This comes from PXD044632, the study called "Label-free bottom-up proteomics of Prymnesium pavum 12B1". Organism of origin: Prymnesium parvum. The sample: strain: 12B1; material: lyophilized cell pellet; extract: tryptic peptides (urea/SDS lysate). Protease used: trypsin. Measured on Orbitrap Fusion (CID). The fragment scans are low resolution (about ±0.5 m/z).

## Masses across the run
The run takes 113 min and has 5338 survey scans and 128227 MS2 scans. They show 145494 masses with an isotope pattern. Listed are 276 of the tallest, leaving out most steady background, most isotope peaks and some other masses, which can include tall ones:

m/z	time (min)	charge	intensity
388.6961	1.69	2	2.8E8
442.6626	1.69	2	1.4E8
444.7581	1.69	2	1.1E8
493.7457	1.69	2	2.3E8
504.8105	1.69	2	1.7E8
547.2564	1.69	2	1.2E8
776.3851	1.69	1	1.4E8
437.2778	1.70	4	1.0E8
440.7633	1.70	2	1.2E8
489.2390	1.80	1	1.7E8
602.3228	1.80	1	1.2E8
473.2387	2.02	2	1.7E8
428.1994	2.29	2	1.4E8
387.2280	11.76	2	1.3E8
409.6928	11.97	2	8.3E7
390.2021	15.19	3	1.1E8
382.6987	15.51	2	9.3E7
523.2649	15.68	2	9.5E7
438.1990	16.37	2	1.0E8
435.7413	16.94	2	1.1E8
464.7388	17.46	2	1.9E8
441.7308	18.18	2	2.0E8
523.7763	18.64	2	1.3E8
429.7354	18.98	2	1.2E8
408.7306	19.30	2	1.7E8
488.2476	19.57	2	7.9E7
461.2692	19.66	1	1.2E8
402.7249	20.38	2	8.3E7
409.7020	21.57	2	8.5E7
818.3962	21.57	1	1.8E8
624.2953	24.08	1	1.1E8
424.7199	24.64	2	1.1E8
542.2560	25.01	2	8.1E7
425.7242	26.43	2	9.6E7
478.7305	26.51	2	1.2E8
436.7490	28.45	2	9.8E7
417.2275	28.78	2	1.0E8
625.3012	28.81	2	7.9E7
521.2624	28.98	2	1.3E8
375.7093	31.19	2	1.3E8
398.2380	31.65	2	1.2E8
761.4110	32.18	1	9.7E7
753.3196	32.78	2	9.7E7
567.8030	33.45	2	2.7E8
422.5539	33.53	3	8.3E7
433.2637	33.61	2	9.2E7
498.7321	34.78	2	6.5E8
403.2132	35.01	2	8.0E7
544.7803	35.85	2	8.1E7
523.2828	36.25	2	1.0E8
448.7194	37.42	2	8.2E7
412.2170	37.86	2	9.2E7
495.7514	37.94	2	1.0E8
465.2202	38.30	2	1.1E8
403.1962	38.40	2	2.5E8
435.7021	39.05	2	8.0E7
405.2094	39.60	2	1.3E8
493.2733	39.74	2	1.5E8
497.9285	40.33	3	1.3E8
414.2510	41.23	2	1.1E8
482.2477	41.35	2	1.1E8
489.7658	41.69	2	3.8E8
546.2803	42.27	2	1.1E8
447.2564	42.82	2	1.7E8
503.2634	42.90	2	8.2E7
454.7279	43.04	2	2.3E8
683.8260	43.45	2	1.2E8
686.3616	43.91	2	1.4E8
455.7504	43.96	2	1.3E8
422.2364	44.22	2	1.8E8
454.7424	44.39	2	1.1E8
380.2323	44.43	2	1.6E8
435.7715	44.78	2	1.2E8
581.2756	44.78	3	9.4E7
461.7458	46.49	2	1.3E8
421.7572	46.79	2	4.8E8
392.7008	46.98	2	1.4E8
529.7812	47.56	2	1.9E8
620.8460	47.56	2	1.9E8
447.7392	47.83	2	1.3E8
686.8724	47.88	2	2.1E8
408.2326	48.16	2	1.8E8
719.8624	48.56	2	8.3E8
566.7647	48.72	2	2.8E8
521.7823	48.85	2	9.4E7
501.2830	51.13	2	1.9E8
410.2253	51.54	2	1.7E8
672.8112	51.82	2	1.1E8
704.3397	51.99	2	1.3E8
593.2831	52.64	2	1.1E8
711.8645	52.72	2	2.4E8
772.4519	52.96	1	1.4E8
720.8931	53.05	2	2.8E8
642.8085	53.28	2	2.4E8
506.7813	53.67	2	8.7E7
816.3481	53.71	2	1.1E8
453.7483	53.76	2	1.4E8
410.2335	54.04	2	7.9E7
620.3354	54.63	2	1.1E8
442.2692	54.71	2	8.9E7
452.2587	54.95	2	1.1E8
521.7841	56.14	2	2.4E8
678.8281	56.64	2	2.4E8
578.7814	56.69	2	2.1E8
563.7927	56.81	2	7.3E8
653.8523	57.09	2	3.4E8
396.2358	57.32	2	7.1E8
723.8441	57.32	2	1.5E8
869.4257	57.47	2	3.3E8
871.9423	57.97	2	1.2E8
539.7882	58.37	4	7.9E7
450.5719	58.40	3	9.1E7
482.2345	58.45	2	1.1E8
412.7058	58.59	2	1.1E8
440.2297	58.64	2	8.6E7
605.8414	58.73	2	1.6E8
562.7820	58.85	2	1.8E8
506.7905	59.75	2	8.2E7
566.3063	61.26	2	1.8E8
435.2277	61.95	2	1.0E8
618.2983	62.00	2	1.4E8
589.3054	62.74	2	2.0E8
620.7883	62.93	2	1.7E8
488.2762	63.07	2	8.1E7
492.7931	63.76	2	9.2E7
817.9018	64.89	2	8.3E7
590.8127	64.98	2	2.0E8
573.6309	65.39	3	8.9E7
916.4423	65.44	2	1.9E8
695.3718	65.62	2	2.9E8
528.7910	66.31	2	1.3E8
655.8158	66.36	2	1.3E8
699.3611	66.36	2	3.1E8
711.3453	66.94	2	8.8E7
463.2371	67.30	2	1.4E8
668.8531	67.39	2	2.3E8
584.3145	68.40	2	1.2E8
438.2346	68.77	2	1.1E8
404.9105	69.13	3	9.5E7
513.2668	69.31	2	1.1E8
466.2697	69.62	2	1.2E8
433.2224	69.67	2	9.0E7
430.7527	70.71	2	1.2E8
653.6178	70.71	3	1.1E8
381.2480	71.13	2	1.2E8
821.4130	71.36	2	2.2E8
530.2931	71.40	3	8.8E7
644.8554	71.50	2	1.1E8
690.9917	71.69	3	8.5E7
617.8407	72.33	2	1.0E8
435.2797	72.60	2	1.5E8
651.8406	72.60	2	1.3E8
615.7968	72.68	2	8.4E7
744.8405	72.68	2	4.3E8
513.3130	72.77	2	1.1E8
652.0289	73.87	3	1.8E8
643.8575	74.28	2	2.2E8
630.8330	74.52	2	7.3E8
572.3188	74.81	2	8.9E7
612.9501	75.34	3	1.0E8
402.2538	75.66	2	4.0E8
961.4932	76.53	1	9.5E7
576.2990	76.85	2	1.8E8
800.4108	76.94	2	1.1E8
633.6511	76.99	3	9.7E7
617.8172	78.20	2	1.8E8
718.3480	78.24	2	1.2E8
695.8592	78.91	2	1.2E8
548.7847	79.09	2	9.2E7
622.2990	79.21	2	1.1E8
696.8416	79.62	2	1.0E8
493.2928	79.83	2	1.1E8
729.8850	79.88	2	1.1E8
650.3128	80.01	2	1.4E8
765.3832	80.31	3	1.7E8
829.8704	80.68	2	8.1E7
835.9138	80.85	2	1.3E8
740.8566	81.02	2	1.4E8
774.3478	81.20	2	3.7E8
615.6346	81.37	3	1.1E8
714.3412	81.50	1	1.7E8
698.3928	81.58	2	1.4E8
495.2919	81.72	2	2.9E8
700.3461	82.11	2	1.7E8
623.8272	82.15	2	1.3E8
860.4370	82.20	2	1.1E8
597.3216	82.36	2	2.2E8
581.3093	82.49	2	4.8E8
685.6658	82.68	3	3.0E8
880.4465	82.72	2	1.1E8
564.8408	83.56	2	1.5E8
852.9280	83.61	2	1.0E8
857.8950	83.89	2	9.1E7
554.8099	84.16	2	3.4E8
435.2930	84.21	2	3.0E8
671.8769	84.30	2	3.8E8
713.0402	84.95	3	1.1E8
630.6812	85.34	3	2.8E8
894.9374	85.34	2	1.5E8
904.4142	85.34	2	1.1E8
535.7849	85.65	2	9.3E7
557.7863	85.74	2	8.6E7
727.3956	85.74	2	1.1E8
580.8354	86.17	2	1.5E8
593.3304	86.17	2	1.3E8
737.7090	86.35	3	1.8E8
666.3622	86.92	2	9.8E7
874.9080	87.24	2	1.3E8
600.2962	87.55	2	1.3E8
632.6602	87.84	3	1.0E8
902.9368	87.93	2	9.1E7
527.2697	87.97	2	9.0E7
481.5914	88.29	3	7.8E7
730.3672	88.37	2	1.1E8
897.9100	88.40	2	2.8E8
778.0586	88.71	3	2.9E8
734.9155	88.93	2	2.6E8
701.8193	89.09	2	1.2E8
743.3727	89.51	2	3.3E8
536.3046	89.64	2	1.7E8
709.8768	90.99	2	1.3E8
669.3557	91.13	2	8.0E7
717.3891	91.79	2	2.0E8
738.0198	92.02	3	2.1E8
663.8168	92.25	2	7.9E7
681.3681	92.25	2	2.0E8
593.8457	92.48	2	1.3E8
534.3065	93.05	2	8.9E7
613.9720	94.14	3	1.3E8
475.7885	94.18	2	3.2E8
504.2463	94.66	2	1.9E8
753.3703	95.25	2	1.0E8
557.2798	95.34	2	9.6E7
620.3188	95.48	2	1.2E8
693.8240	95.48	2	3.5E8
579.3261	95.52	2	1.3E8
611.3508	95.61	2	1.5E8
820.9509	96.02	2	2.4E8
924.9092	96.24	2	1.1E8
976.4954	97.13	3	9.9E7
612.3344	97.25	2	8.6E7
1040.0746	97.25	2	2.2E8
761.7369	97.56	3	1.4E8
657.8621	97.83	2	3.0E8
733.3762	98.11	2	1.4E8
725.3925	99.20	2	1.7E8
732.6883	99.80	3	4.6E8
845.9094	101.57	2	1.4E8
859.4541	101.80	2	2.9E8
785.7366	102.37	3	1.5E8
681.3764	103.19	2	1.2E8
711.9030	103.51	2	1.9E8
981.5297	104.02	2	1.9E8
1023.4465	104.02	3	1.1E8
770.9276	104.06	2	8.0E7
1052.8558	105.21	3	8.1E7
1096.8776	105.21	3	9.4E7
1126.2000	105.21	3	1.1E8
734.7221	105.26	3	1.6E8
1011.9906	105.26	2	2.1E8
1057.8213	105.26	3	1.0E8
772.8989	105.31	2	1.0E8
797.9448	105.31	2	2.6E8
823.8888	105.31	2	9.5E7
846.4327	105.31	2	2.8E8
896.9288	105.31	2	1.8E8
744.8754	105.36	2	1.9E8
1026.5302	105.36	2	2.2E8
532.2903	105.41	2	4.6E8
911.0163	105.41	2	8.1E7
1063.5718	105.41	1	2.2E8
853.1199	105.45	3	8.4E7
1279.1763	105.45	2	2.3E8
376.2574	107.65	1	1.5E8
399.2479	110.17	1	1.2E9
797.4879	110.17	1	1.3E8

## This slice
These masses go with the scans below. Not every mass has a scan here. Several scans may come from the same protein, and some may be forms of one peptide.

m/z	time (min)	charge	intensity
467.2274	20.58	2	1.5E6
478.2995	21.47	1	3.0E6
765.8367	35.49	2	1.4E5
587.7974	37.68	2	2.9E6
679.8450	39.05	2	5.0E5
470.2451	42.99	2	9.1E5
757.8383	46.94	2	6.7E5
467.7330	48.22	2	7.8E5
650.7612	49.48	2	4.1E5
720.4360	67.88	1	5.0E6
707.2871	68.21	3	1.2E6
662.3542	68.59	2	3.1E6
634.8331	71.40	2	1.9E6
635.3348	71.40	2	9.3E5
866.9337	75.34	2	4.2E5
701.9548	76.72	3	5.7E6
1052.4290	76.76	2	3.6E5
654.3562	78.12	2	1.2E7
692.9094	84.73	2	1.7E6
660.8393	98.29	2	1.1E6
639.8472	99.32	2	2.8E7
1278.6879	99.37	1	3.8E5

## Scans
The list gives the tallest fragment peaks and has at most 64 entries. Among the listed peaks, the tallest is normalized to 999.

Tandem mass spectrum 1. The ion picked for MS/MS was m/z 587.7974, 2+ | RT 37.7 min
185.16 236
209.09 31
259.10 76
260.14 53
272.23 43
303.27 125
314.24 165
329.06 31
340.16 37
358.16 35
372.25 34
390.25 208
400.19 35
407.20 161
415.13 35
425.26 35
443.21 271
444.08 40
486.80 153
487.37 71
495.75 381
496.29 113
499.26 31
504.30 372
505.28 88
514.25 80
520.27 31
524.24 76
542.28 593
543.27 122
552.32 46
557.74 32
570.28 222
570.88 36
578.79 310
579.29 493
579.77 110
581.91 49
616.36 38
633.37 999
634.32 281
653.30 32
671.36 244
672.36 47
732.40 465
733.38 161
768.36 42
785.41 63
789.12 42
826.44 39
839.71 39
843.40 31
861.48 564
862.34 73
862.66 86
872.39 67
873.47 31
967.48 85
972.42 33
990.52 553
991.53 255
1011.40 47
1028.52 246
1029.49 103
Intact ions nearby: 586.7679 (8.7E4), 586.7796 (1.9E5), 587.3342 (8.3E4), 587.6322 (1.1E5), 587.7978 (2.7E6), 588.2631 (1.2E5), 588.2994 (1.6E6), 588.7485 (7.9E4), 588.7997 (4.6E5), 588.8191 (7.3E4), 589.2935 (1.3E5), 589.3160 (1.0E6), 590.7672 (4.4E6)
Peaks accounted for: y3 +GVK 303.27; y4 +S 390.25; y5 +N 504.30; y6 +E 633.37; y7 +V 732.40; y8 +E 861.48; y9 +E 990.52; y9++ 495.75; y10++ +L 552.32; b2 +AL 185.16; b3 +E 314.24; b4 +E 443.21; b5 +V 542.28; b6 +E 671.36; b7 +N 785.41; b8 +S 872.39; b10 +GV 1028.52; y4-H2O 372.25; y6-NH3 616.36; y8-H2O 843.40; y9-H2O 972.42; y9-H2O++ 486.80; b4-H2O 425.26; b5-H2O 524.24; b6-H2O 653.30; b7-NH3 768.36; b10-NH3 1011.40; parent-H2O++ 579.29; b4 isotope 444.08; y5 isotope 505.28; b5 isotope 543.27; y6 isotope 634.32; b6 isotope 672.36; y7 isotope 733.38; y8 isotope 862.34; b8 isotope 873.47; y9 isotope 991.53; b10 isotope 1029.49
Rank 1: ALEEVENSGVK [0.99]
Source protein: Thioredoxin-like fold domain-containing protein (AB1Y20_015803, A0AB34JYT0)

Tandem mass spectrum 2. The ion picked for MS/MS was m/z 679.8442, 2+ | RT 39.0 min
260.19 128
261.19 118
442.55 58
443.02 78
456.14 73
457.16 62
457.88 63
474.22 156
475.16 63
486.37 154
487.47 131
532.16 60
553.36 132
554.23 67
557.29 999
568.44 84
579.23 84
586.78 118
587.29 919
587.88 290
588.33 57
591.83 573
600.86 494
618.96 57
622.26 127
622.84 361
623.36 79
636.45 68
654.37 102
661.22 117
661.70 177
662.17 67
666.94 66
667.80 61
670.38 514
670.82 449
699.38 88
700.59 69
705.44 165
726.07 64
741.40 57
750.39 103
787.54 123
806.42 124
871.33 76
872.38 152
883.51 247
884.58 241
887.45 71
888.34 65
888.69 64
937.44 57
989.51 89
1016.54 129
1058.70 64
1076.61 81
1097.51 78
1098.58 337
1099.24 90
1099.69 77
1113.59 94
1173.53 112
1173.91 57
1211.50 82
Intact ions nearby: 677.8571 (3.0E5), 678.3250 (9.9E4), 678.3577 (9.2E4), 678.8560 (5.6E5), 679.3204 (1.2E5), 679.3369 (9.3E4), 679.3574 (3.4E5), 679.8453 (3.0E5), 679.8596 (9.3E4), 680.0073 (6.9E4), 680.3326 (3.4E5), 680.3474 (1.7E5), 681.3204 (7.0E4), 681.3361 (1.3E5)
Peaks accounted for: y7 705.44; y8 +T 806.42; y10 +PL 1016.54; y11 +P 1113.59; y11++ 557.29; y12++ +S 600.86; b6 553.36; b7 +T 654.37; b8 +S 741.40; y12-H2O++ 591.83; b7-H2O 636.45; parent-H2O++ 670.38
Rank 1: ASSPPLTSTGGVER [0.90]
Source protein: FAD dependent oxidoreductase domain-containing protein (AB1Y20_021284, A0AB34JLK5)

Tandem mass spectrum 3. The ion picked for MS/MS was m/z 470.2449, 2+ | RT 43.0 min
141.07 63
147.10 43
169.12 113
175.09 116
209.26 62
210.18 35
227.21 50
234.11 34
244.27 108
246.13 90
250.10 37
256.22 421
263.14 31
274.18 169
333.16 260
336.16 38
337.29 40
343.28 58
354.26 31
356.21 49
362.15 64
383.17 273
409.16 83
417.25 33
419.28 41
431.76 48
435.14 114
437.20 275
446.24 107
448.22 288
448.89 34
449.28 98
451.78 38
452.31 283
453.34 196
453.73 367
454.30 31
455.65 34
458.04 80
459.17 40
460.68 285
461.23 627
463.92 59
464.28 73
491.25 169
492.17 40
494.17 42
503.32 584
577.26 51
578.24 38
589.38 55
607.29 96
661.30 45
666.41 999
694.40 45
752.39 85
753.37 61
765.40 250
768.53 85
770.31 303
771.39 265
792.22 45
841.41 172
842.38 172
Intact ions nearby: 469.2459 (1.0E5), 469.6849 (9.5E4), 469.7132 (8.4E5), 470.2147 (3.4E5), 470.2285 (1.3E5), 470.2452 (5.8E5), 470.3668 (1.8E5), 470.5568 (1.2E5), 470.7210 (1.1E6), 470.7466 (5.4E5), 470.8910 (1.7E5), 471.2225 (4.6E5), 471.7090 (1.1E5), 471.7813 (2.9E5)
Peaks accounted for: y3 +SAR 333.16; y4 +L 446.24; y5 +G 503.32; y6 +Y 666.41; y7++ +V 383.17; b3 +SSV 274.18; b4 +Y 437.20; b5 +G 494.17; b6 +L 607.29; b7 +S 694.40; b3-H2O 256.22; b4-H2O 419.28; b6-H2O 589.38; a2 147.10; a4 409.16; b2 or y1 175.09; y2 or a3 246.13; y7 or b8 765.40; parent-H2O++ 461.23
Rank 1: SSVYGLSAR [0.99]
Source protein: ATP-dependent Clp protease proteolytic subunit (AB1Y20_013127, A0AB34IKN6)

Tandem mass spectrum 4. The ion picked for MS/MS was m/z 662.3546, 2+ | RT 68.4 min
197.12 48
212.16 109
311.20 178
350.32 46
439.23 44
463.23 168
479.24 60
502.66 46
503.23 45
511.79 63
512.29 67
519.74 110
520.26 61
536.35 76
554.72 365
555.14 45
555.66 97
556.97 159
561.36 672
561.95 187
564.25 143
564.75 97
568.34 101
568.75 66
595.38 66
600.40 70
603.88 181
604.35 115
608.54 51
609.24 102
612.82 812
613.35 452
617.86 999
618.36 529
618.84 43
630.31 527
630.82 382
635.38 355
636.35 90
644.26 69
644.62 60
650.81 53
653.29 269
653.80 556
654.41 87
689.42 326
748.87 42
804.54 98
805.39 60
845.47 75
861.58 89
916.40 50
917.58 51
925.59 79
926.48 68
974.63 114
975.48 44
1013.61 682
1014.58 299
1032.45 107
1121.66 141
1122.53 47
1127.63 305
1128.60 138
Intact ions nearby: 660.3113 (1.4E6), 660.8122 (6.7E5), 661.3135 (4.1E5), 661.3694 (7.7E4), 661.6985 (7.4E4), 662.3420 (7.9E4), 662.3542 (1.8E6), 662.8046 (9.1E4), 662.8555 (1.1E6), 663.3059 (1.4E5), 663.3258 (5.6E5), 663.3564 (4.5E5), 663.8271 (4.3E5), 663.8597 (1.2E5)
Peaks accounted for: y3 +M[+15.9949]IA 350.32; y4 +L 463.23; y6 +PE 689.42; y7 +R 845.47; y8 +A 916.40; y9 +P 1013.61; y10 +N 1127.63; y10++ 564.25; y11++ +P 612.82; b2 +VP 197.12; b3 +N 311.20; b5 +PA 479.24; b6 +R 635.38; b8 +PE 861.58; b9 +L 974.63; b10 +M[+15.9949] 1121.66; b10++ 561.36; b11++ +I 617.86; y11-H2O++ 603.88; parent-H2O++ 653.80; b6 isotope 636.35; b9 isotope 975.48; y9 isotope 1014.58; b10 isotope 1122.53; y10 isotope 1128.60
Rank 1: VPNPARPELM[+15.9949]IA [0.99]
Source protein: ATP-dependent Clp protease proteolytic subunit (AB1Y20_013127, A0AB34IKN6)

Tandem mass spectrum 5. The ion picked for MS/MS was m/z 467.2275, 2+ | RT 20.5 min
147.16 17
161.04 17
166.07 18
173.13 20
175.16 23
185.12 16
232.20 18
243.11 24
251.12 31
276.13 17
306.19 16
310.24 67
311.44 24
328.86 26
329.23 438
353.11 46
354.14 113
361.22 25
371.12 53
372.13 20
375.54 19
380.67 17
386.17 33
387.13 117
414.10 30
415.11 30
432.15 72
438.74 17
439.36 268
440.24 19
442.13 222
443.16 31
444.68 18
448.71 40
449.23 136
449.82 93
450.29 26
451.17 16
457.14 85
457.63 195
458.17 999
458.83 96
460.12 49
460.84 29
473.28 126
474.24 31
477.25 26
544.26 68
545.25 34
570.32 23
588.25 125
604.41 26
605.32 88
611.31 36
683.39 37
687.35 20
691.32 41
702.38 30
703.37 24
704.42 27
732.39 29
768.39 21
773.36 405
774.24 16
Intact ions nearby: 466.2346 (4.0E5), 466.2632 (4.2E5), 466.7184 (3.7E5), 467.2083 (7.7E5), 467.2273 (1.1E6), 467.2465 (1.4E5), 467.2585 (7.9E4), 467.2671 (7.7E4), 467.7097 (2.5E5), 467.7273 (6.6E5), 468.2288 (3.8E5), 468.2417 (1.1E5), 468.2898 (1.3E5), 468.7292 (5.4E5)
Peaks accounted for: y1 +R 175.16; y3 +PG 329.23; y4 +Q 457.14; y5 +F 604.41; y6 +S 691.32; b2 +QN 243.11; b4 +SF 477.25; b5 +Q 605.32; b6 +P 702.38; b5-NH3 588.25; a4 449.23; parent-H2O++ 458.17
Rank 1: QNSFQPGR [0.99]
Source protein: Thioredoxin-like fold domain-containing protein (AB1Y20_015803, A0AB34JYT0)

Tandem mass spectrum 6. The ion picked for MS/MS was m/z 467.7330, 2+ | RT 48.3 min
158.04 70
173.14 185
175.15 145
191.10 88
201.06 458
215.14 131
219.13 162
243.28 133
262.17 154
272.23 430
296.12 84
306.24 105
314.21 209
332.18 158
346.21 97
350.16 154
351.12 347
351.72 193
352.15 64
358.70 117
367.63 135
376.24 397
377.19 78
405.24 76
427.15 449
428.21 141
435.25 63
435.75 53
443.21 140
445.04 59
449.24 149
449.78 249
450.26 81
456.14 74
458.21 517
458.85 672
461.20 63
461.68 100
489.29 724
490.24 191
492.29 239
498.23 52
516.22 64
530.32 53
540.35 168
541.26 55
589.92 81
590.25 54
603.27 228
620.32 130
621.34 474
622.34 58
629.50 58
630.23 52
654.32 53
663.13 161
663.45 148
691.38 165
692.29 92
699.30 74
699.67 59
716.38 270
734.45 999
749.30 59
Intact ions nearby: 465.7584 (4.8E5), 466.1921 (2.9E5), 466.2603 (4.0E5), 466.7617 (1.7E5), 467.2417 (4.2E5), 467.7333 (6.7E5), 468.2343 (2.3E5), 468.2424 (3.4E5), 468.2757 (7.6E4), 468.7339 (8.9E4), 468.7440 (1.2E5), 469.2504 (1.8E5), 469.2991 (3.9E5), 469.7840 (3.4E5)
Peaks accounted for: y1 +R 175.15; y2 +M 306.24; y3 +V 405.24; y4 +S 492.29; y5 +E 621.34; y6 +L 734.45; b2 +AE 201.06; b3 +L 314.21; b4 +E 443.21; b5 +S 530.32; y1-NH3 158.04; y6-H2O 716.38; b3-H2O 296.12; a2 173.14; parent-H2O++ 458.85; y5 isotope 622.34
Rank 1: AELESVMR [0.90]
Source protein: non-specific serine/threonine protein kinase (AB1Y20_005654, A0AB34J4S6)

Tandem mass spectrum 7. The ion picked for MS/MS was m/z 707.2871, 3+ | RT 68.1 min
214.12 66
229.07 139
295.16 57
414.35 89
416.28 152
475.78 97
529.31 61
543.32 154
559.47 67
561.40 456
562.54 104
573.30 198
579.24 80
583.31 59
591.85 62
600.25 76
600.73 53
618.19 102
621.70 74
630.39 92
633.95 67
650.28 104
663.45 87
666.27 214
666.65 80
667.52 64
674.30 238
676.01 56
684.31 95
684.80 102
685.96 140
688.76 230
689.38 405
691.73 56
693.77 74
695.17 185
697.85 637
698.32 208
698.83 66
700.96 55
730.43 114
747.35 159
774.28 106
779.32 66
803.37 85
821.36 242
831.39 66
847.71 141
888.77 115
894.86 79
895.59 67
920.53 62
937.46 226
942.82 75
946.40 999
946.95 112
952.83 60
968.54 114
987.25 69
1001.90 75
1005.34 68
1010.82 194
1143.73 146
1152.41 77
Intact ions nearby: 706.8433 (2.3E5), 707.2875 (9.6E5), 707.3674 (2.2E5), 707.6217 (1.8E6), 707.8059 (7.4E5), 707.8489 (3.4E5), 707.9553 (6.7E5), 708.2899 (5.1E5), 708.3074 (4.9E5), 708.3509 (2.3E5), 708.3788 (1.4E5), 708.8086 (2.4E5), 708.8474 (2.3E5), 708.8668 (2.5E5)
Peaks accounted for: y5 573.30; y6 +T 674.30; y7 +M[+15.9949] 821.36; y8 +F 968.54; y11++ +RDF 693.77; y13++ +C[+57.0215]D 831.39; y14++ +D 888.77; y15++ +D 946.40; y16++ +E 1010.82; b2 +VE 229.07; b8 1005.34; b9 +F 1152.41; b10++ +F 650.28; b12++ +M[+15.9949]T 774.28; y7-H2O 803.37; y8-H2O++ 475.78; y11-H2O++ 684.80; y15-H2O++ 937.46; y16-H2O++ 1001.90; b15-H2O++ 942.82
Rank 1: VEDDC[+57.0215]DRDFFM[+15.9949]TPEEAK [0.99]
Source protein: ATP-dependent Clp protease proteolytic subunit (AB1Y20_013127, A0AB34IKN6)

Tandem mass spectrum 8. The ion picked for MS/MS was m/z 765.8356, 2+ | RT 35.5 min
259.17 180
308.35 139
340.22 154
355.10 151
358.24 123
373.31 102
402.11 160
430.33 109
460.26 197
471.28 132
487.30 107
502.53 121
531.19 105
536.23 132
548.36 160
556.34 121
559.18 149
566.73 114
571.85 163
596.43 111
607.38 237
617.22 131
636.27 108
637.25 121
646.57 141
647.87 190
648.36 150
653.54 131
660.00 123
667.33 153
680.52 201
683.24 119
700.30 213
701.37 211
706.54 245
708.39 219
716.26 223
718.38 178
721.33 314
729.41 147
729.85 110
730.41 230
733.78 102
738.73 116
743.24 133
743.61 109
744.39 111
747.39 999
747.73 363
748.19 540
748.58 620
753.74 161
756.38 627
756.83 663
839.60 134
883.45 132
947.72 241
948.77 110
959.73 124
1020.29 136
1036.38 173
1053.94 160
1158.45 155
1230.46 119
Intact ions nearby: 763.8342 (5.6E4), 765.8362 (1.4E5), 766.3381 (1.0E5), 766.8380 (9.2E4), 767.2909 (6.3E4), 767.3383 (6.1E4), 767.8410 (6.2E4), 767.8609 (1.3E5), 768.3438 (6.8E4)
Peaks accounted for: y3 +PEK 373.31; y4 +S 460.26; y5 +M[+15.9949] 607.38; y7 +LY 883.45; b8 648.36; b12 1158.45; y2-NH3 259.17; b5-H2O 358.24; parent-H2O++ 756.83
Rank 1: SGGSSGTNLYM[+15.9949]SPEK [0.90]
Source protein: non-specific serine/threonine protein kinase (AB1Y20_005654, A0AB34J4S6)

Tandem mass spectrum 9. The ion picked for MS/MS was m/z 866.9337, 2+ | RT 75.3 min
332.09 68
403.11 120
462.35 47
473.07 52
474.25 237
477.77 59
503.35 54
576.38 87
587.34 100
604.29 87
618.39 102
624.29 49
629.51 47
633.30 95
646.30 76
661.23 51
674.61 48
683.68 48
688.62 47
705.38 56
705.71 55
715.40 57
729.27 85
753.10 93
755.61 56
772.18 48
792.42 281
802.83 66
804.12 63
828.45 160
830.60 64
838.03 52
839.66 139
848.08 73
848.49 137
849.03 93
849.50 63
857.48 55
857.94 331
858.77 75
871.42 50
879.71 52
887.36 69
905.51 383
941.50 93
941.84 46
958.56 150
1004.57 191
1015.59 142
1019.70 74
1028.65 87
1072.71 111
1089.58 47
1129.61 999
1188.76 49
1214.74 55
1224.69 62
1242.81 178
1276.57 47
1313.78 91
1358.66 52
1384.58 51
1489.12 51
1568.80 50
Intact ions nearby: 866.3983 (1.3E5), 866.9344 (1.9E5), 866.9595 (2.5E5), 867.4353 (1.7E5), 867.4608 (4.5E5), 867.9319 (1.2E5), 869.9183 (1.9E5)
Peaks accounted for: y5 503.35; y6 +D 618.39; y7 +S 705.38; y8 +S 792.42; y9 +L 905.51; y10 +V 1004.57; y12 +AL 1188.76; b8 729.27; b9 +V 828.45; b10 +L 941.50; b11 +S 1028.65; b15 1358.66; parent-H2O++ 857.94
Rank 1: EGAEASALVLSSDGATVR [0.99]
Source protein: FAD dependent oxidoreductase domain-containing protein (AB1Y20_021284, A0AB34JLK5)

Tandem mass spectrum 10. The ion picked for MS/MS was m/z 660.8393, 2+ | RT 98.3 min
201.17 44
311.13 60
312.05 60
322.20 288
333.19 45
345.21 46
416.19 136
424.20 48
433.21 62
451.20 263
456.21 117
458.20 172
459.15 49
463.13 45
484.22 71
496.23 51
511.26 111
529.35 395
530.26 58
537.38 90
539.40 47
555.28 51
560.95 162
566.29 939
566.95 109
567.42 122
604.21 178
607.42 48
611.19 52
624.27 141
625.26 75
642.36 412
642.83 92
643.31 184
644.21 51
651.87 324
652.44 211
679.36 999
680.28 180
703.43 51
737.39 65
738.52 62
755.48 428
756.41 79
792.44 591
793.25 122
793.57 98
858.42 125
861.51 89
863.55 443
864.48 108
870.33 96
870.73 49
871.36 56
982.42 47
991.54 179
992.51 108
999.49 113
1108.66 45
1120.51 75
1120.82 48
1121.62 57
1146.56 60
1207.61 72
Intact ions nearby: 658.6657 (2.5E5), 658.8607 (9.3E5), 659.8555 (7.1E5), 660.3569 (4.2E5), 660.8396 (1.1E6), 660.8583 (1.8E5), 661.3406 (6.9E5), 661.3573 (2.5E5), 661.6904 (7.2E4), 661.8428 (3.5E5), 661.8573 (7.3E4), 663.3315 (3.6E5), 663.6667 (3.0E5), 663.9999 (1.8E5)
Peaks accounted for: y2 +FR 322.20; y3 +E 451.20; y4 +D 566.29; y5 +L 679.36; y6 +L 792.44; y7 +A 863.55; y8 +Q 991.54; y8++ 496.23; y9 +E 1120.51; y9++ 560.95; y10 +S 1207.61; y10++ 604.21; b2 +IS 201.17; b4 +EQ 458.20; b5 +A 529.35; b6 +L 642.36; b7 +L 755.48; b8 +D 870.33; b9 +E 999.49; b10 +F 1146.56; y3-H2O 433.21; b5-H2O 511.26; b6-H2O 624.27; b7-H2O 737.39; b9-NH3 982.42; parent-H2O++ 651.87; b4 isotope 459.15; b5 isotope 530.26; y5 isotope 680.28; b7 isotope 756.41; y6 isotope 793.25; y7 isotope 864.48; y8 isotope 992.51
Rank 1: ISEQALLDEFR [0.99]
Source protein: non-specific serine/threonine protein kinase (AB1Y20_005654, A0AB34J4S6)

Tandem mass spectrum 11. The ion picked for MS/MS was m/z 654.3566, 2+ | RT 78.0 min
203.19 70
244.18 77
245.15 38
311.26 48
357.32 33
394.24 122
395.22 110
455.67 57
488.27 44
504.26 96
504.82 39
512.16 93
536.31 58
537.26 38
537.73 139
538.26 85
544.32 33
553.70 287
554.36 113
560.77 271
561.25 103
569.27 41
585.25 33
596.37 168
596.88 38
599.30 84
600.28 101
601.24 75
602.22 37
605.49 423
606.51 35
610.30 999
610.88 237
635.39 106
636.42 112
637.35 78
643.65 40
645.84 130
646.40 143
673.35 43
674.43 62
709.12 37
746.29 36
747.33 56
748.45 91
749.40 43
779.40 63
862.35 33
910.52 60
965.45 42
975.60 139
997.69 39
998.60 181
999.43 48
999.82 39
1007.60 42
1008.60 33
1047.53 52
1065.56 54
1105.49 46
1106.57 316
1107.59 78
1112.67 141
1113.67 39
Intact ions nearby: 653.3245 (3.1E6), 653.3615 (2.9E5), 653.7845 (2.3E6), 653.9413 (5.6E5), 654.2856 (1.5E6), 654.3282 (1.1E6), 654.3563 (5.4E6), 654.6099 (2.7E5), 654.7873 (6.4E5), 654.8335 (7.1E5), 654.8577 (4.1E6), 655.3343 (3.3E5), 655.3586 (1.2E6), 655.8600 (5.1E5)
Compared with scan 4, this peptide measures about 16.00 Da lighter. Recurring here: that scan's b3 and b6. Shifted by that mass, divided by the ion's charge: scan 4's b10 to 1105.49, b11++ to 610.30, y6 to 673.35, y9 to 997.69.
Peaks accounted for: y2 +IA 203.19; y6 673.35; y9 +PAR 997.69; b3 +VPN 311.26; b6 +PAR 635.39; b10 1105.49; b11++ +I 610.30
Rank 1: VPNPARPELMIA [0.90]
Source protein: ATP-dependent Clp protease proteolytic subunit (AB1Y20_013127, A0AB34IKN6)

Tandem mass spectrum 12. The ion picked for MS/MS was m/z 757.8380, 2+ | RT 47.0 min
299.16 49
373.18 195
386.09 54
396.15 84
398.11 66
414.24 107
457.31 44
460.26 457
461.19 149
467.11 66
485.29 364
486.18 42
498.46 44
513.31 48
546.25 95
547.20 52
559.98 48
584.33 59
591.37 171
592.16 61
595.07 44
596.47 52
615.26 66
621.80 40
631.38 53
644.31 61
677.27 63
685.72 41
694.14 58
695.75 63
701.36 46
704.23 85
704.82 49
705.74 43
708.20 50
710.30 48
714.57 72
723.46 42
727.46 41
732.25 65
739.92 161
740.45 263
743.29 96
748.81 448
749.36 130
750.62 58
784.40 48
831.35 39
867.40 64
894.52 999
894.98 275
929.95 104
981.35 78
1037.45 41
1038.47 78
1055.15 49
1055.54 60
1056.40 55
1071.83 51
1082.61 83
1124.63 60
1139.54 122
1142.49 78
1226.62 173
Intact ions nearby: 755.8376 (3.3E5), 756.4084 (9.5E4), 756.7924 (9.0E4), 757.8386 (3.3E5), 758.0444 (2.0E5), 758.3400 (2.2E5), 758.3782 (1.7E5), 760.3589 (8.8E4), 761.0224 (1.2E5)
Compared with scan 8, the neutral mass is about 16.00 Da lighter. Recurring here: that scan's y3 and y4. Shifted by that mass: scan 8's b12 to 1142.49, y5 to 591.37, y7 to 867.40.
Peaks accounted for: y3 +PEK 373.18; y4 +S 460.26; y5 +M 591.37; y7 +LY 867.40; y9 +TN 1082.61; y10 +G 1139.54; y11 +S 1226.62; b11 1055.54; b12 +S 1142.49; b9-H2O 743.29; b11-H2O 1037.45; b11-NH3 1038.47; parent-H2O++ 748.81; y4 isotope 461.19
Rank 1: SGGSSGTNLYMSPEK [0.99]
Source protein: non-specific serine/threonine protein kinase (AB1Y20_005654, A0AB34J4S6)

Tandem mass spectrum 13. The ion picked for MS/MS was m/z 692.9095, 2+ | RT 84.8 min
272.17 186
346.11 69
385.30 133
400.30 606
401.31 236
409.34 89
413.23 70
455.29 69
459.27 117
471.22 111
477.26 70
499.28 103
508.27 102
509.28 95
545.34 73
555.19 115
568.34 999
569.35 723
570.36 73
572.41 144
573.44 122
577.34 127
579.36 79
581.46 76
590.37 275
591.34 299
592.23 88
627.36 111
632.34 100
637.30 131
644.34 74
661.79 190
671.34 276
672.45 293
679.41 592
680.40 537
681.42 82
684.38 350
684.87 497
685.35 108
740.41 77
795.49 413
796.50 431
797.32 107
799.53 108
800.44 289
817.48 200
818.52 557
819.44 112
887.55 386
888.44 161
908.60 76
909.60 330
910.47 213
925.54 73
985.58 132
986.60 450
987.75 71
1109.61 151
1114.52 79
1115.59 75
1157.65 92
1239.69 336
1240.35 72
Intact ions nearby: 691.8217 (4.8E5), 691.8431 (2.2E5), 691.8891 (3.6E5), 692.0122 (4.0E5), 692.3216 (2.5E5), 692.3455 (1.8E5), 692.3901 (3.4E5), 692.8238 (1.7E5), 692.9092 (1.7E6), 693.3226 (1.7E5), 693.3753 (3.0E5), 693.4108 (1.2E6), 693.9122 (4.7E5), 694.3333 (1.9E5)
Peaks accounted for: y4 400.30; y5 +A 471.22; y6 +P 568.34; y8 +VQ 795.49; y9 +L 908.60; b4 477.26; b5 +L 590.37; b7 +VQ 817.48; b9 +PA 985.58; y7-NH3 679.41; b3-H2O 346.11; b4-H2O 459.27; b5-H2O 572.41; b6-H2O 671.34; b7-H2O 799.53; b7-NH3 800.44; parent-H2O++ 684.38; parent-NH3++ 684.87
Rank 1: LYSLLVQPAPGVK [0.99]
Source protein: PX domain-containing protein (AB1Y20_007886, A0AB34IV09)

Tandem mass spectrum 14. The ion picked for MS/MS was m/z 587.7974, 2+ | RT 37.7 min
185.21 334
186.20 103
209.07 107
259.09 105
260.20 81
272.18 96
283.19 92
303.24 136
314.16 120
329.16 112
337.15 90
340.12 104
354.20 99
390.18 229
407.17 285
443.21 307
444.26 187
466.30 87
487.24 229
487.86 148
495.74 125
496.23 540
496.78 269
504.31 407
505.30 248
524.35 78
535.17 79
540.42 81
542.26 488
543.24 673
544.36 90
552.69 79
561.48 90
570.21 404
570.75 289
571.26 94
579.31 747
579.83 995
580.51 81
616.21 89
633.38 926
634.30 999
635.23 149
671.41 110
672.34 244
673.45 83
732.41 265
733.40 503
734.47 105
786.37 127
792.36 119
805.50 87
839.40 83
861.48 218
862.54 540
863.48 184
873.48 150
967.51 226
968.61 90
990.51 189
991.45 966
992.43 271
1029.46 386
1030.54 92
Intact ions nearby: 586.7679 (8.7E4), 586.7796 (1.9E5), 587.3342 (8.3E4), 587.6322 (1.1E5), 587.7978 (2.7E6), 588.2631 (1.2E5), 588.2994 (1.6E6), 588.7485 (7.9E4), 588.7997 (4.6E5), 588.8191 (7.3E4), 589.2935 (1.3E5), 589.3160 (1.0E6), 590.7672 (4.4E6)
Same precursor as scan 1 and at about the same time. Recurring here: scan 1's y4, y5, y6, y7, y8, y9, y9++ and y10++.
Peaks accounted for: y3 +GVK 303.24; y4 +S 390.18; y5 +N 504.31; y6 +E 633.38; y7 +V 732.41; y8 +E 861.48; y9 +E 990.51; y9++ 496.23; y10++ +L 552.69; b2 +AL 185.21; b3 +E 314.16; b4 +E 443.21; b5 +V 542.26; b6 +E 671.41; b5-H2O 524.35
Rank 1: ALEEVENSGVK [0.99]
Source protein: Thioredoxin-like fold domain-containing protein (AB1Y20_015803, A0AB34JYT0)

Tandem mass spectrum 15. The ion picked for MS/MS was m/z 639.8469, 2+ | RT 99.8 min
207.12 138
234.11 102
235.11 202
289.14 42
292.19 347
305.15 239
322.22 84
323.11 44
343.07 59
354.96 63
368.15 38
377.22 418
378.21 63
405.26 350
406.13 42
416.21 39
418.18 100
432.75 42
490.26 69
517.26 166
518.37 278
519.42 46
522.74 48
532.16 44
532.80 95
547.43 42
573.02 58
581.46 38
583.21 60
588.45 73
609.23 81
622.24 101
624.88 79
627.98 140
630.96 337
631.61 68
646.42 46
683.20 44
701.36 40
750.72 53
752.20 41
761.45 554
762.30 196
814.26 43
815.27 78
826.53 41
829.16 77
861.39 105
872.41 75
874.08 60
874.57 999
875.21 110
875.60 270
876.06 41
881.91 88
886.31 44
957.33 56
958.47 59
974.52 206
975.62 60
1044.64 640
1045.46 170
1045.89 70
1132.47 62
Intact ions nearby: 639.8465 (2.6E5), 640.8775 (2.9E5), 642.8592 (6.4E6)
Peaks accounted for: y2 +SK 234.11; y3 +A 305.15; y4 +L 418.18; y5 +V 517.26; y6 +E 646.42; y7 +D 761.45; y8 +I 874.57; y10 +GI 1044.64; b2 +AY 235.11; b3 +G 292.19; b4 +I 405.26; b5 +I 518.37; b8 +DEV 861.39; b9 +L 974.52; b11 +AS 1132.47; a2 207.12; a4 377.22; a5 490.26; parent-H2O++ 630.96; b4 isotope 406.13; b5 isotope 519.42; b9 isotope 975.62
Rank 1: AYGIIDEVLASK [0.99]
Source protein: ATP-dependent Clp protease proteolytic subunit (AB1Y20_013127, A0AB34IKN6)

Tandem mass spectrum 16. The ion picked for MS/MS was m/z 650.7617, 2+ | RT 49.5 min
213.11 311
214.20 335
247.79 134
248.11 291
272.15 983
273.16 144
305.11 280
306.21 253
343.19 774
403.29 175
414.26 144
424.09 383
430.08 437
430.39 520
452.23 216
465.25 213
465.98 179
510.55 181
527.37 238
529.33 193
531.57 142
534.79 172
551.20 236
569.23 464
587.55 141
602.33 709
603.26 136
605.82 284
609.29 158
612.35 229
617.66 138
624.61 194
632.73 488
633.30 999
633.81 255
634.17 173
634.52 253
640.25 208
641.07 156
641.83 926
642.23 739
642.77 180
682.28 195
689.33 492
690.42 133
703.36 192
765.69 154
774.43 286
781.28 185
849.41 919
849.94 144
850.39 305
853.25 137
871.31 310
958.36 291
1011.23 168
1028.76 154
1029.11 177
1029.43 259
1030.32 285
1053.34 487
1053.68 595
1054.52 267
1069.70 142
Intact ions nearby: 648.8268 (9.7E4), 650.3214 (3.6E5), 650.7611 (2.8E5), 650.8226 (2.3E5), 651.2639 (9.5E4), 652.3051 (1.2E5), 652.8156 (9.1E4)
Peaks accounted for: y2 +PR 272.15; y3 +A 343.19; y4 +S 430.39; y5 +V 529.33; y6 +C[+57.0215] 689.33; y7 +C[+57.0215] 849.41; y9 +GF 1053.68; y9++ 527.37; b2 +SC[+57.0215] 248.11; b3 +G 305.11; b4 +F 452.23; b5 +C[+57.0215] 612.35; b7 +C[+57.0215]V 871.31; b8 +S 958.36; b9 +A 1029.43; b7-H2O 853.25; parent-H2O++ 641.83; y6 isotope 690.42; y9 isotope 1054.52
Rank 1: SC[+57.0215]GFC[+57.0215]C[+57.0215]VSAPR [0.99]
Source protein: Exostosin GT47 domain-containing protein (AB1Y20_007501, A0AB34IVE8)

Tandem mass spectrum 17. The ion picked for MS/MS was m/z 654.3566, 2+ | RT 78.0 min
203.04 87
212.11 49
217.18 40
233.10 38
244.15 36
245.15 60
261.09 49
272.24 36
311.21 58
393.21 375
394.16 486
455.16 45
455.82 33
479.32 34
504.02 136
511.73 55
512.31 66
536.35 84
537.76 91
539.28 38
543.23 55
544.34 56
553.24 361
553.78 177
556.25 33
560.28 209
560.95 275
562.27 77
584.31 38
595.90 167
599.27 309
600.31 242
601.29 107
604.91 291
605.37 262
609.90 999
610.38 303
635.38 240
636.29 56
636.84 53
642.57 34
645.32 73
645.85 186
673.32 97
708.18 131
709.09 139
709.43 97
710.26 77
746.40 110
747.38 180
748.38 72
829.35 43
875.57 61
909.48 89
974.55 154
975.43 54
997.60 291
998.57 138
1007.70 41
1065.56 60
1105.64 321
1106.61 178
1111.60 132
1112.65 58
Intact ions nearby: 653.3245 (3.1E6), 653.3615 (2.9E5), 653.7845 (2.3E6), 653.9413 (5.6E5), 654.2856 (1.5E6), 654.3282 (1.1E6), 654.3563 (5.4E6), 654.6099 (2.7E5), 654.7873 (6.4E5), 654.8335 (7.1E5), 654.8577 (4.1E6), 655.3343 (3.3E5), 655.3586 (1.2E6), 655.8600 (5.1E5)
Same precursor as scan 11 and at about the same time. Shared peaks include scan 11's b3, b6, b10, b11++, y2, y6 and y9.
Peaks accounted for: y2 +IA 203.04; y6 673.32; y9 +PAR 997.60; y10 +N 1111.60; y10++ 556.25; y11++ +P 604.91; b3 +VPN 311.21; b5 +PA 479.32; b6 +R 635.38; b9 +PEL 974.55; b10 +M 1105.64; b10++ 553.24; b11++ +I 609.90; y11-H2O++ 595.90; parent-H2O++ 645.32; b6 isotope 636.29; b9 isotope 975.43; y9 isotope 998.57; b10 isotope 1106.61; y10 isotope 1112.65
Rank 1: VPNPARPELMIA [0.99]
Source protein: ATP-dependent Clp protease proteolytic subunit (AB1Y20_013127, A0AB34IKN6)

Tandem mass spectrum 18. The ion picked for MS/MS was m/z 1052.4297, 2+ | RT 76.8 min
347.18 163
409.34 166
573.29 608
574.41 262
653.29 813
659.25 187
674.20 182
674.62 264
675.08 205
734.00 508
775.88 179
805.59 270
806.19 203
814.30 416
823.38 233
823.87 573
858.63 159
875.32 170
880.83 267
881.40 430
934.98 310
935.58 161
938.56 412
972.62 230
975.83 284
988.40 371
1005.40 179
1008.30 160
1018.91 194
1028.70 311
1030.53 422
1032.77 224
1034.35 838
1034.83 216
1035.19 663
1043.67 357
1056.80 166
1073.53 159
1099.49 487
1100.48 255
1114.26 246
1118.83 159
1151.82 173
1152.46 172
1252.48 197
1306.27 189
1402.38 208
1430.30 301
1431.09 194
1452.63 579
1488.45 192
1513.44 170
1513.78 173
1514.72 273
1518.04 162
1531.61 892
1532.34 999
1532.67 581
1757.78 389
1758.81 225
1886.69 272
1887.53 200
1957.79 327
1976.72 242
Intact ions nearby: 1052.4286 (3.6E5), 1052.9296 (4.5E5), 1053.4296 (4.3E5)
Compared with scan 7, this peptide measures about 15.99 Da lighter. Shared peaks include that scan's b8, b9, y5 and y6. Shifted by that mass, divided by the ion's charge: scan 7's y13++ to 823.38, y14++ to 880.83, y15++ to 938.56.
Peaks accounted for: y3 +EAK 347.18; y5 +PE 573.29; y6 +T 674.20; y9 +FFM 1099.49; y13++ 823.38; y14++ +D 880.83; y15++ +D 938.56; b8 1005.40; b9 +F 1152.46; b12 +FMT 1531.61; b14 +PE 1757.78; b15 +E 1886.69; b16 +A 1957.79; parent-H2O++ 1043.67; y5 isotope 574.41; y9 isotope 1100.48; b14 isotope 1758.81; b15 isotope 1887.53
Rank 1: VEDDC[+57.0215]DRDFFMTPEEAK [0.99]
Source protein: ATP-dependent Clp protease proteolytic subunit (AB1Y20_013127, A0AB34IKN6)

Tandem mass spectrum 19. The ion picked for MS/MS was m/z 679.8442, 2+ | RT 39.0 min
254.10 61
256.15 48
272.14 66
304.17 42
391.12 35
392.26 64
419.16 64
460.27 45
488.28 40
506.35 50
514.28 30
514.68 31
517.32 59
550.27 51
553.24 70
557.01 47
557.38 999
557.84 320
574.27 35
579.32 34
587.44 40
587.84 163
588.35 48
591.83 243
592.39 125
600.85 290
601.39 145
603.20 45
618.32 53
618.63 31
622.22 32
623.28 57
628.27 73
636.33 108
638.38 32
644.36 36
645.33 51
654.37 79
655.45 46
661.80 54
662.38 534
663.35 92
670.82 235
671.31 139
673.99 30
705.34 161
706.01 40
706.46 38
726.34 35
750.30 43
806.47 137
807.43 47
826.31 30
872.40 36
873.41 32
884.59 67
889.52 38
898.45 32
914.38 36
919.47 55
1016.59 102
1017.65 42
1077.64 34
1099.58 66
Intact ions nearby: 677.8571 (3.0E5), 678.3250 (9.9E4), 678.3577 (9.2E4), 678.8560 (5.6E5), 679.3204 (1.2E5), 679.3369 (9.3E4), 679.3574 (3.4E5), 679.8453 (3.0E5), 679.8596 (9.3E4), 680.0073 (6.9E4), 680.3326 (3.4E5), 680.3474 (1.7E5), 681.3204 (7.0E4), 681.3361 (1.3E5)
Same precursor as scan 2 and at about the same time. The peaks in common include that scan's b6, b7, y7, y8, y10, y11++ and y12++.
Peaks accounted for: y2 +ER 304.17; y4 +GV 460.27; y5 +G 517.32; y6 +T 618.32; y7 +S 705.34; y8 +T 806.47; y9 +L 919.47; y10 +P 1016.59; y11++ +P 557.38; y12++ +S 600.85; y13++ +S 644.36; b6 553.24; b7 +T 654.37; y12-H2O++ 591.83; b7-H2O 636.33; parent-H2O++ 670.82; y8 isotope 807.43; y10 isotope 1017.65
Rank 1: ASSPPLTSTGGVER [0.99]
Source protein: FAD dependent oxidoreductase domain-containing protein (AB1Y20_021284, A0AB34JLK5)

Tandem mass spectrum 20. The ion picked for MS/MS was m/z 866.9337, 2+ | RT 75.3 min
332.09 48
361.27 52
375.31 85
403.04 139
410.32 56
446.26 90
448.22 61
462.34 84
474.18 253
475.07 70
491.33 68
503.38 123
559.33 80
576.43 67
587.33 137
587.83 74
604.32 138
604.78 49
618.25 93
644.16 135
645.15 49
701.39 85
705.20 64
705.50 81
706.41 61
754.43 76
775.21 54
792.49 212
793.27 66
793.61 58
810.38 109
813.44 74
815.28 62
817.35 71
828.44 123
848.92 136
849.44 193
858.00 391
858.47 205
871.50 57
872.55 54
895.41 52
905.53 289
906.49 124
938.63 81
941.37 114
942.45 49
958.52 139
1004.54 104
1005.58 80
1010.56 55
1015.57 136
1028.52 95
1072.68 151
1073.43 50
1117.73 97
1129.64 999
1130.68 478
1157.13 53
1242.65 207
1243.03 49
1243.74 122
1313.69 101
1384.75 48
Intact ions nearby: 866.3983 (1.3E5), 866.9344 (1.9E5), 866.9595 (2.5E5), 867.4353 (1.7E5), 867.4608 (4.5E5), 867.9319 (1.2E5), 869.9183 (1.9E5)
Same precursor as scan 9 and at about the same time. Shared peaks include that scan's b9, b11, y5, y6, y7, y8, y9 and y10.
Peaks accounted for: y3 +TVR 375.31; y4 +A 446.26; y5 +G 503.38; y6 +D 618.25; y7 +S 705.50; y8 +S 792.49; y9 +L 905.53; y10 +V 1004.54; y11 +L 1117.73; y11++ 559.33; b9 828.44; b11 +LS 1028.52; b9-H2O 810.38; b11-H2O 1010.56; a8 701.39; parent-H2O++ 858.00; y9 isotope 906.49; y10 isotope 1005.58
Rank 1: EGAEASALVLSSDGATVR [0.99]
Source protein: FAD dependent oxidoreductase domain-containing protein (AB1Y20_021284, A0AB34JLK5)

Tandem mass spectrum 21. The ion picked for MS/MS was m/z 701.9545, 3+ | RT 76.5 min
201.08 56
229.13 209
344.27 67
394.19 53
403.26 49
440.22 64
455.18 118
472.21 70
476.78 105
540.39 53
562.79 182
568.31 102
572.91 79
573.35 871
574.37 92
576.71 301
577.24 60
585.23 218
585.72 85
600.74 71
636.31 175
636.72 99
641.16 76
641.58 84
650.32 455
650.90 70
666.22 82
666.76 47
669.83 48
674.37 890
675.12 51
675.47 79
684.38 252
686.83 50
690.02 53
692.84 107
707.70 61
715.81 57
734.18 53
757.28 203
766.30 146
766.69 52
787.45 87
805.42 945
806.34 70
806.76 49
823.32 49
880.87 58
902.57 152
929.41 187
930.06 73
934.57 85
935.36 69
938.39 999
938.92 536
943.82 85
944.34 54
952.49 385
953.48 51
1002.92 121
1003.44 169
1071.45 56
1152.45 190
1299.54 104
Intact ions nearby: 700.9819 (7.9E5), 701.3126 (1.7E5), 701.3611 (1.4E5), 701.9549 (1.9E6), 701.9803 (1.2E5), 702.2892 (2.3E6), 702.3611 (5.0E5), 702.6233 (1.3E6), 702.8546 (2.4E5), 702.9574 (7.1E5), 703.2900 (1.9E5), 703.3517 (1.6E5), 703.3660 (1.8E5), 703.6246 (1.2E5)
The same neutral mass as scan 18, in a different charge state and at about the same time. Recurring here: that scan's b9, y5, y6, y13++, y14++ and y15++.
Peaks accounted for: y5 573.35; y6 +T 674.37; y7 +M 805.42; y7++ 403.26; y8 +F 952.49; y8++ 476.78; y13++ 823.32; y14++ +D 880.87; y15++ +D 938.39; y16++ +E 1002.92; b2 +VE 229.13; b3 +D 344.27; b6 +DC[+57.0215]D 734.18; b9 +RDF 1152.45; b9++ 576.71; b10 +F 1299.54; b10++ 650.32; b11++ +M 715.81; b12++ +T 766.30; b15++ +PEE 943.82; y7-H2O 787.45; y15-H2O++ 929.41; b12-H2O++ 757.28; y5 isotope 574.37; y7 isotope 806.34; y8 isotope 953.48
Rank 1: VEDDC[+57.0215]DRDFFMTPEEAK [0.99]
Source protein: ATP-dependent Clp protease proteolytic subunit (AB1Y20_013127, A0AB34IKN6)

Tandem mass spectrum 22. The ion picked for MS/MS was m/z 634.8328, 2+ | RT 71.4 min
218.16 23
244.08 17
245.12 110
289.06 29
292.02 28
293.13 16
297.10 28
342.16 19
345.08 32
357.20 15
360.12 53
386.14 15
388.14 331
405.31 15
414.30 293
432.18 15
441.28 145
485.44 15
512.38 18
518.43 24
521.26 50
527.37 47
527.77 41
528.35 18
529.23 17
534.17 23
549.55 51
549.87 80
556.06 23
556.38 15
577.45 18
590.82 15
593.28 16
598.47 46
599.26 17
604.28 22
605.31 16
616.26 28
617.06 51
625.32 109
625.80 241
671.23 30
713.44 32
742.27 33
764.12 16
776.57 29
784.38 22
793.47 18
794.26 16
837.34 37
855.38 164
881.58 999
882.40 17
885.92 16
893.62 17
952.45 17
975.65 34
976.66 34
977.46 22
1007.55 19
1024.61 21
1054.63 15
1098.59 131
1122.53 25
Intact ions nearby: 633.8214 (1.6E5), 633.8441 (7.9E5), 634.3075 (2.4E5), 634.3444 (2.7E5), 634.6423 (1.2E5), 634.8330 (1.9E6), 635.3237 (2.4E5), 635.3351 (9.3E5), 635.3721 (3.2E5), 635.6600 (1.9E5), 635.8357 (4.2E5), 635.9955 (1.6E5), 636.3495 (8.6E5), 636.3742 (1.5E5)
Peaks accounted for: y4 414.30; y5 +L 527.37; y6 +A 598.47; y7 +D 713.44; y8 +A 784.38; y9 +P 881.58; y9++ 441.28; y10++ +C[+57.0215] 521.26; y11 +G 1098.59; y11++ 549.87; b4 388.14; b7 +PAD 671.23; b8 +A 742.27; b9 +L 855.38; b10 +P 952.45; b12 +GL 1122.53; y10-NH3 1024.61; b9-H2O 837.34; a4 360.12; parent-H2O++ 625.80; y9 isotope 882.40
Rank 1: AVGC[+57.0215]PADALPGLK [0.99]
Source protein: Thioredoxin-like fold domain-containing protein (AB1Y20_015803, A0AB34JYT0)

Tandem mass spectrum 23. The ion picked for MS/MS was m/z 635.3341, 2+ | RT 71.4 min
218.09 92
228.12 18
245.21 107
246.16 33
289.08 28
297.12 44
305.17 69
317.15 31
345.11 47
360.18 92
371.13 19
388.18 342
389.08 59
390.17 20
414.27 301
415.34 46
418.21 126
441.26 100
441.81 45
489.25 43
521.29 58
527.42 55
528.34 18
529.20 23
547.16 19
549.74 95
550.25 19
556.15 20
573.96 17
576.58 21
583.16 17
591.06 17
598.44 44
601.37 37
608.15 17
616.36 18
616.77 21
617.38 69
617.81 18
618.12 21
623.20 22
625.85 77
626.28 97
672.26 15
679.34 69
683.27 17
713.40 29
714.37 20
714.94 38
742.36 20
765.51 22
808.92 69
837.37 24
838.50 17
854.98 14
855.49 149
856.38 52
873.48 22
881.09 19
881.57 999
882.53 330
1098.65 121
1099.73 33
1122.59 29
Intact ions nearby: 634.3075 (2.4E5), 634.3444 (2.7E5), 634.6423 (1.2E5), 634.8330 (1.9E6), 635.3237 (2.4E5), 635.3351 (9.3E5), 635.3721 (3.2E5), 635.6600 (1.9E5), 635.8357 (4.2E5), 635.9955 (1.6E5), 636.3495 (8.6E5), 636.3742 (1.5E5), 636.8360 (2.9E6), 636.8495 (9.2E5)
Peaks accounted for: y3 +GLK 317.15; y4 +P 414.27; y5 +L 527.42; y6 +A 598.44; y7 +D 713.40; y9 +PA 881.57; y9++ 441.26; y10++ +C[+57.0215] 521.29; y11 +G 1098.65; y11++ 549.74; b4 388.18; b8 742.36; b9 +L 855.49; b12 +PGL 1122.59; b9-H2O 837.37; a4 360.18; parent-H2O++ 625.85; b4 isotope 389.08; y4 isotope 415.34; b9-H2O isotope 838.50; b9 isotope 856.38; y9 isotope 882.53; y11 isotope 1099.73
Rank 1: AVGC[+57.0215]PADALPGLK picked at isotope +1 [0.99]
Source protein: Thioredoxin-like fold domain-containing protein (AB1Y20_015803, A0AB34JYT0)

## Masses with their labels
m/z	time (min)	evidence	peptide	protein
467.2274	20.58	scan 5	QNSFQPGR	Thioredoxin-like fold domain-containing protein (A0AB34JYT0)
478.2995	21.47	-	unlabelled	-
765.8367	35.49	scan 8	SGGSSGTNLYM[+15.9949]SPEK	non-specific serine/threonine protein kinase (A0AB34J4S6)
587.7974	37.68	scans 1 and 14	ALEEVENSGVK	Thioredoxin-like fold domain-containing protein (A0AB34JYT0)
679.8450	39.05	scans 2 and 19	ASSPPLTSTGGVER	FAD dependent oxidoreductase domain-containing protein (A0AB34JLK5)
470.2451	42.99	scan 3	SSVYGLSAR	ATP-dependent Clp protease proteolytic subunit (A0AB34IKN6)
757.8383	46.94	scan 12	SGGSSGTNLYMSPEK	non-specific serine/threonine protein kinase (A0AB34J4S6)
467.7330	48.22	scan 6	AELESVMR	non-specific serine/threonine protein kinase (A0AB34J4S6)
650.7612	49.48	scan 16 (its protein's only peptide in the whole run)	SC[+57.0215]GFC[+57.0215]C[+57.0215]VSAPR	Exostosin GT47 domain-containing protein (A0AB34IVE8) (rests on one peptide)
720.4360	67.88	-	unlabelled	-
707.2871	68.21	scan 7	VEDDC[+57.0215]DRDFFM[+15.9949]TPEEAK	ATP-dependent Clp protease proteolytic subunit (A0AB34IKN6)
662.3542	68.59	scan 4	VPNPARPELM[+15.9949]IA	ATP-dependent Clp protease proteolytic subunit (A0AB34IKN6)
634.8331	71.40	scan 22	AVGC[+57.0215]PADALPGLK	Thioredoxin-like fold domain-containing protein (A0AB34JYT0)
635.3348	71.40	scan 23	AVGC[+57.0215]PADALPGLK picked at isotope +1	Thioredoxin-like fold domain-containing protein (A0AB34JYT0)
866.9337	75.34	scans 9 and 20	EGAEASALVLSSDGATVR	FAD dependent oxidoreductase domain-containing protein (A0AB34JLK5)
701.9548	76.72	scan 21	VEDDC[+57.0215]DRDFFMTPEEAK	ATP-dependent Clp protease proteolytic subunit (A0AB34IKN6)
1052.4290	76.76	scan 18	VEDDC[+57.0215]DRDFFMTPEEAK	ATP-dependent Clp protease proteolytic subunit (A0AB34IKN6)
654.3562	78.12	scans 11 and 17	VPNPARPELMIA	ATP-dependent Clp protease proteolytic subunit (A0AB34IKN6)
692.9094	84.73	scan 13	LYSLLVQPAPGVK	PX domain-containing protein (A0AB34IV09)
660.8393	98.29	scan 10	ISEQALLDEFR	non-specific serine/threonine protein kinase (A0AB34J4S6)
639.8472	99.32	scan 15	AYGIIDEVLASK	ATP-dependent Clp protease proteolytic subunit (A0AB34IKN6)
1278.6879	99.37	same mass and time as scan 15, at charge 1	AYGIIDEVLASK	ATP-dependent Clp protease proteolytic subunit (A0AB34IKN6)

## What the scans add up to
- Scans 1, 5, 14, 22 and 23: 3 peptides of Thioredoxin-like fold domain-containing protein (AB1Y20_015803, A0AB34JYT0). These scans cover residues 64-76, 89-96 and 226-236 of its 238 residues.
- Scans 2, 9, 19 and 20: 2 peptides of FAD dependent oxidoreductase domain-containing protein (AB1Y20_021284, A0AB34JLK5). These scans cover residues 217-234 and 675-688 of its 760 residues.
- Scans 3, 4, 7, 11, 15, 17, 18 and 21: 4 peptides of ATP-dependent Clp protease proteolytic subunit (AB1Y20_013127, A0AB34IKN6). These scans cover residues 32-40, 239-267 and 270-281 of its 281 residues.
- Scans 6, 8, 10 and 12: 3 peptides of non-specific serine/threonine protein kinase (AB1Y20_005654, A0AB34J4S6). These scans cover residues 129-136, 257-267 and 492-506 of its 951 residues.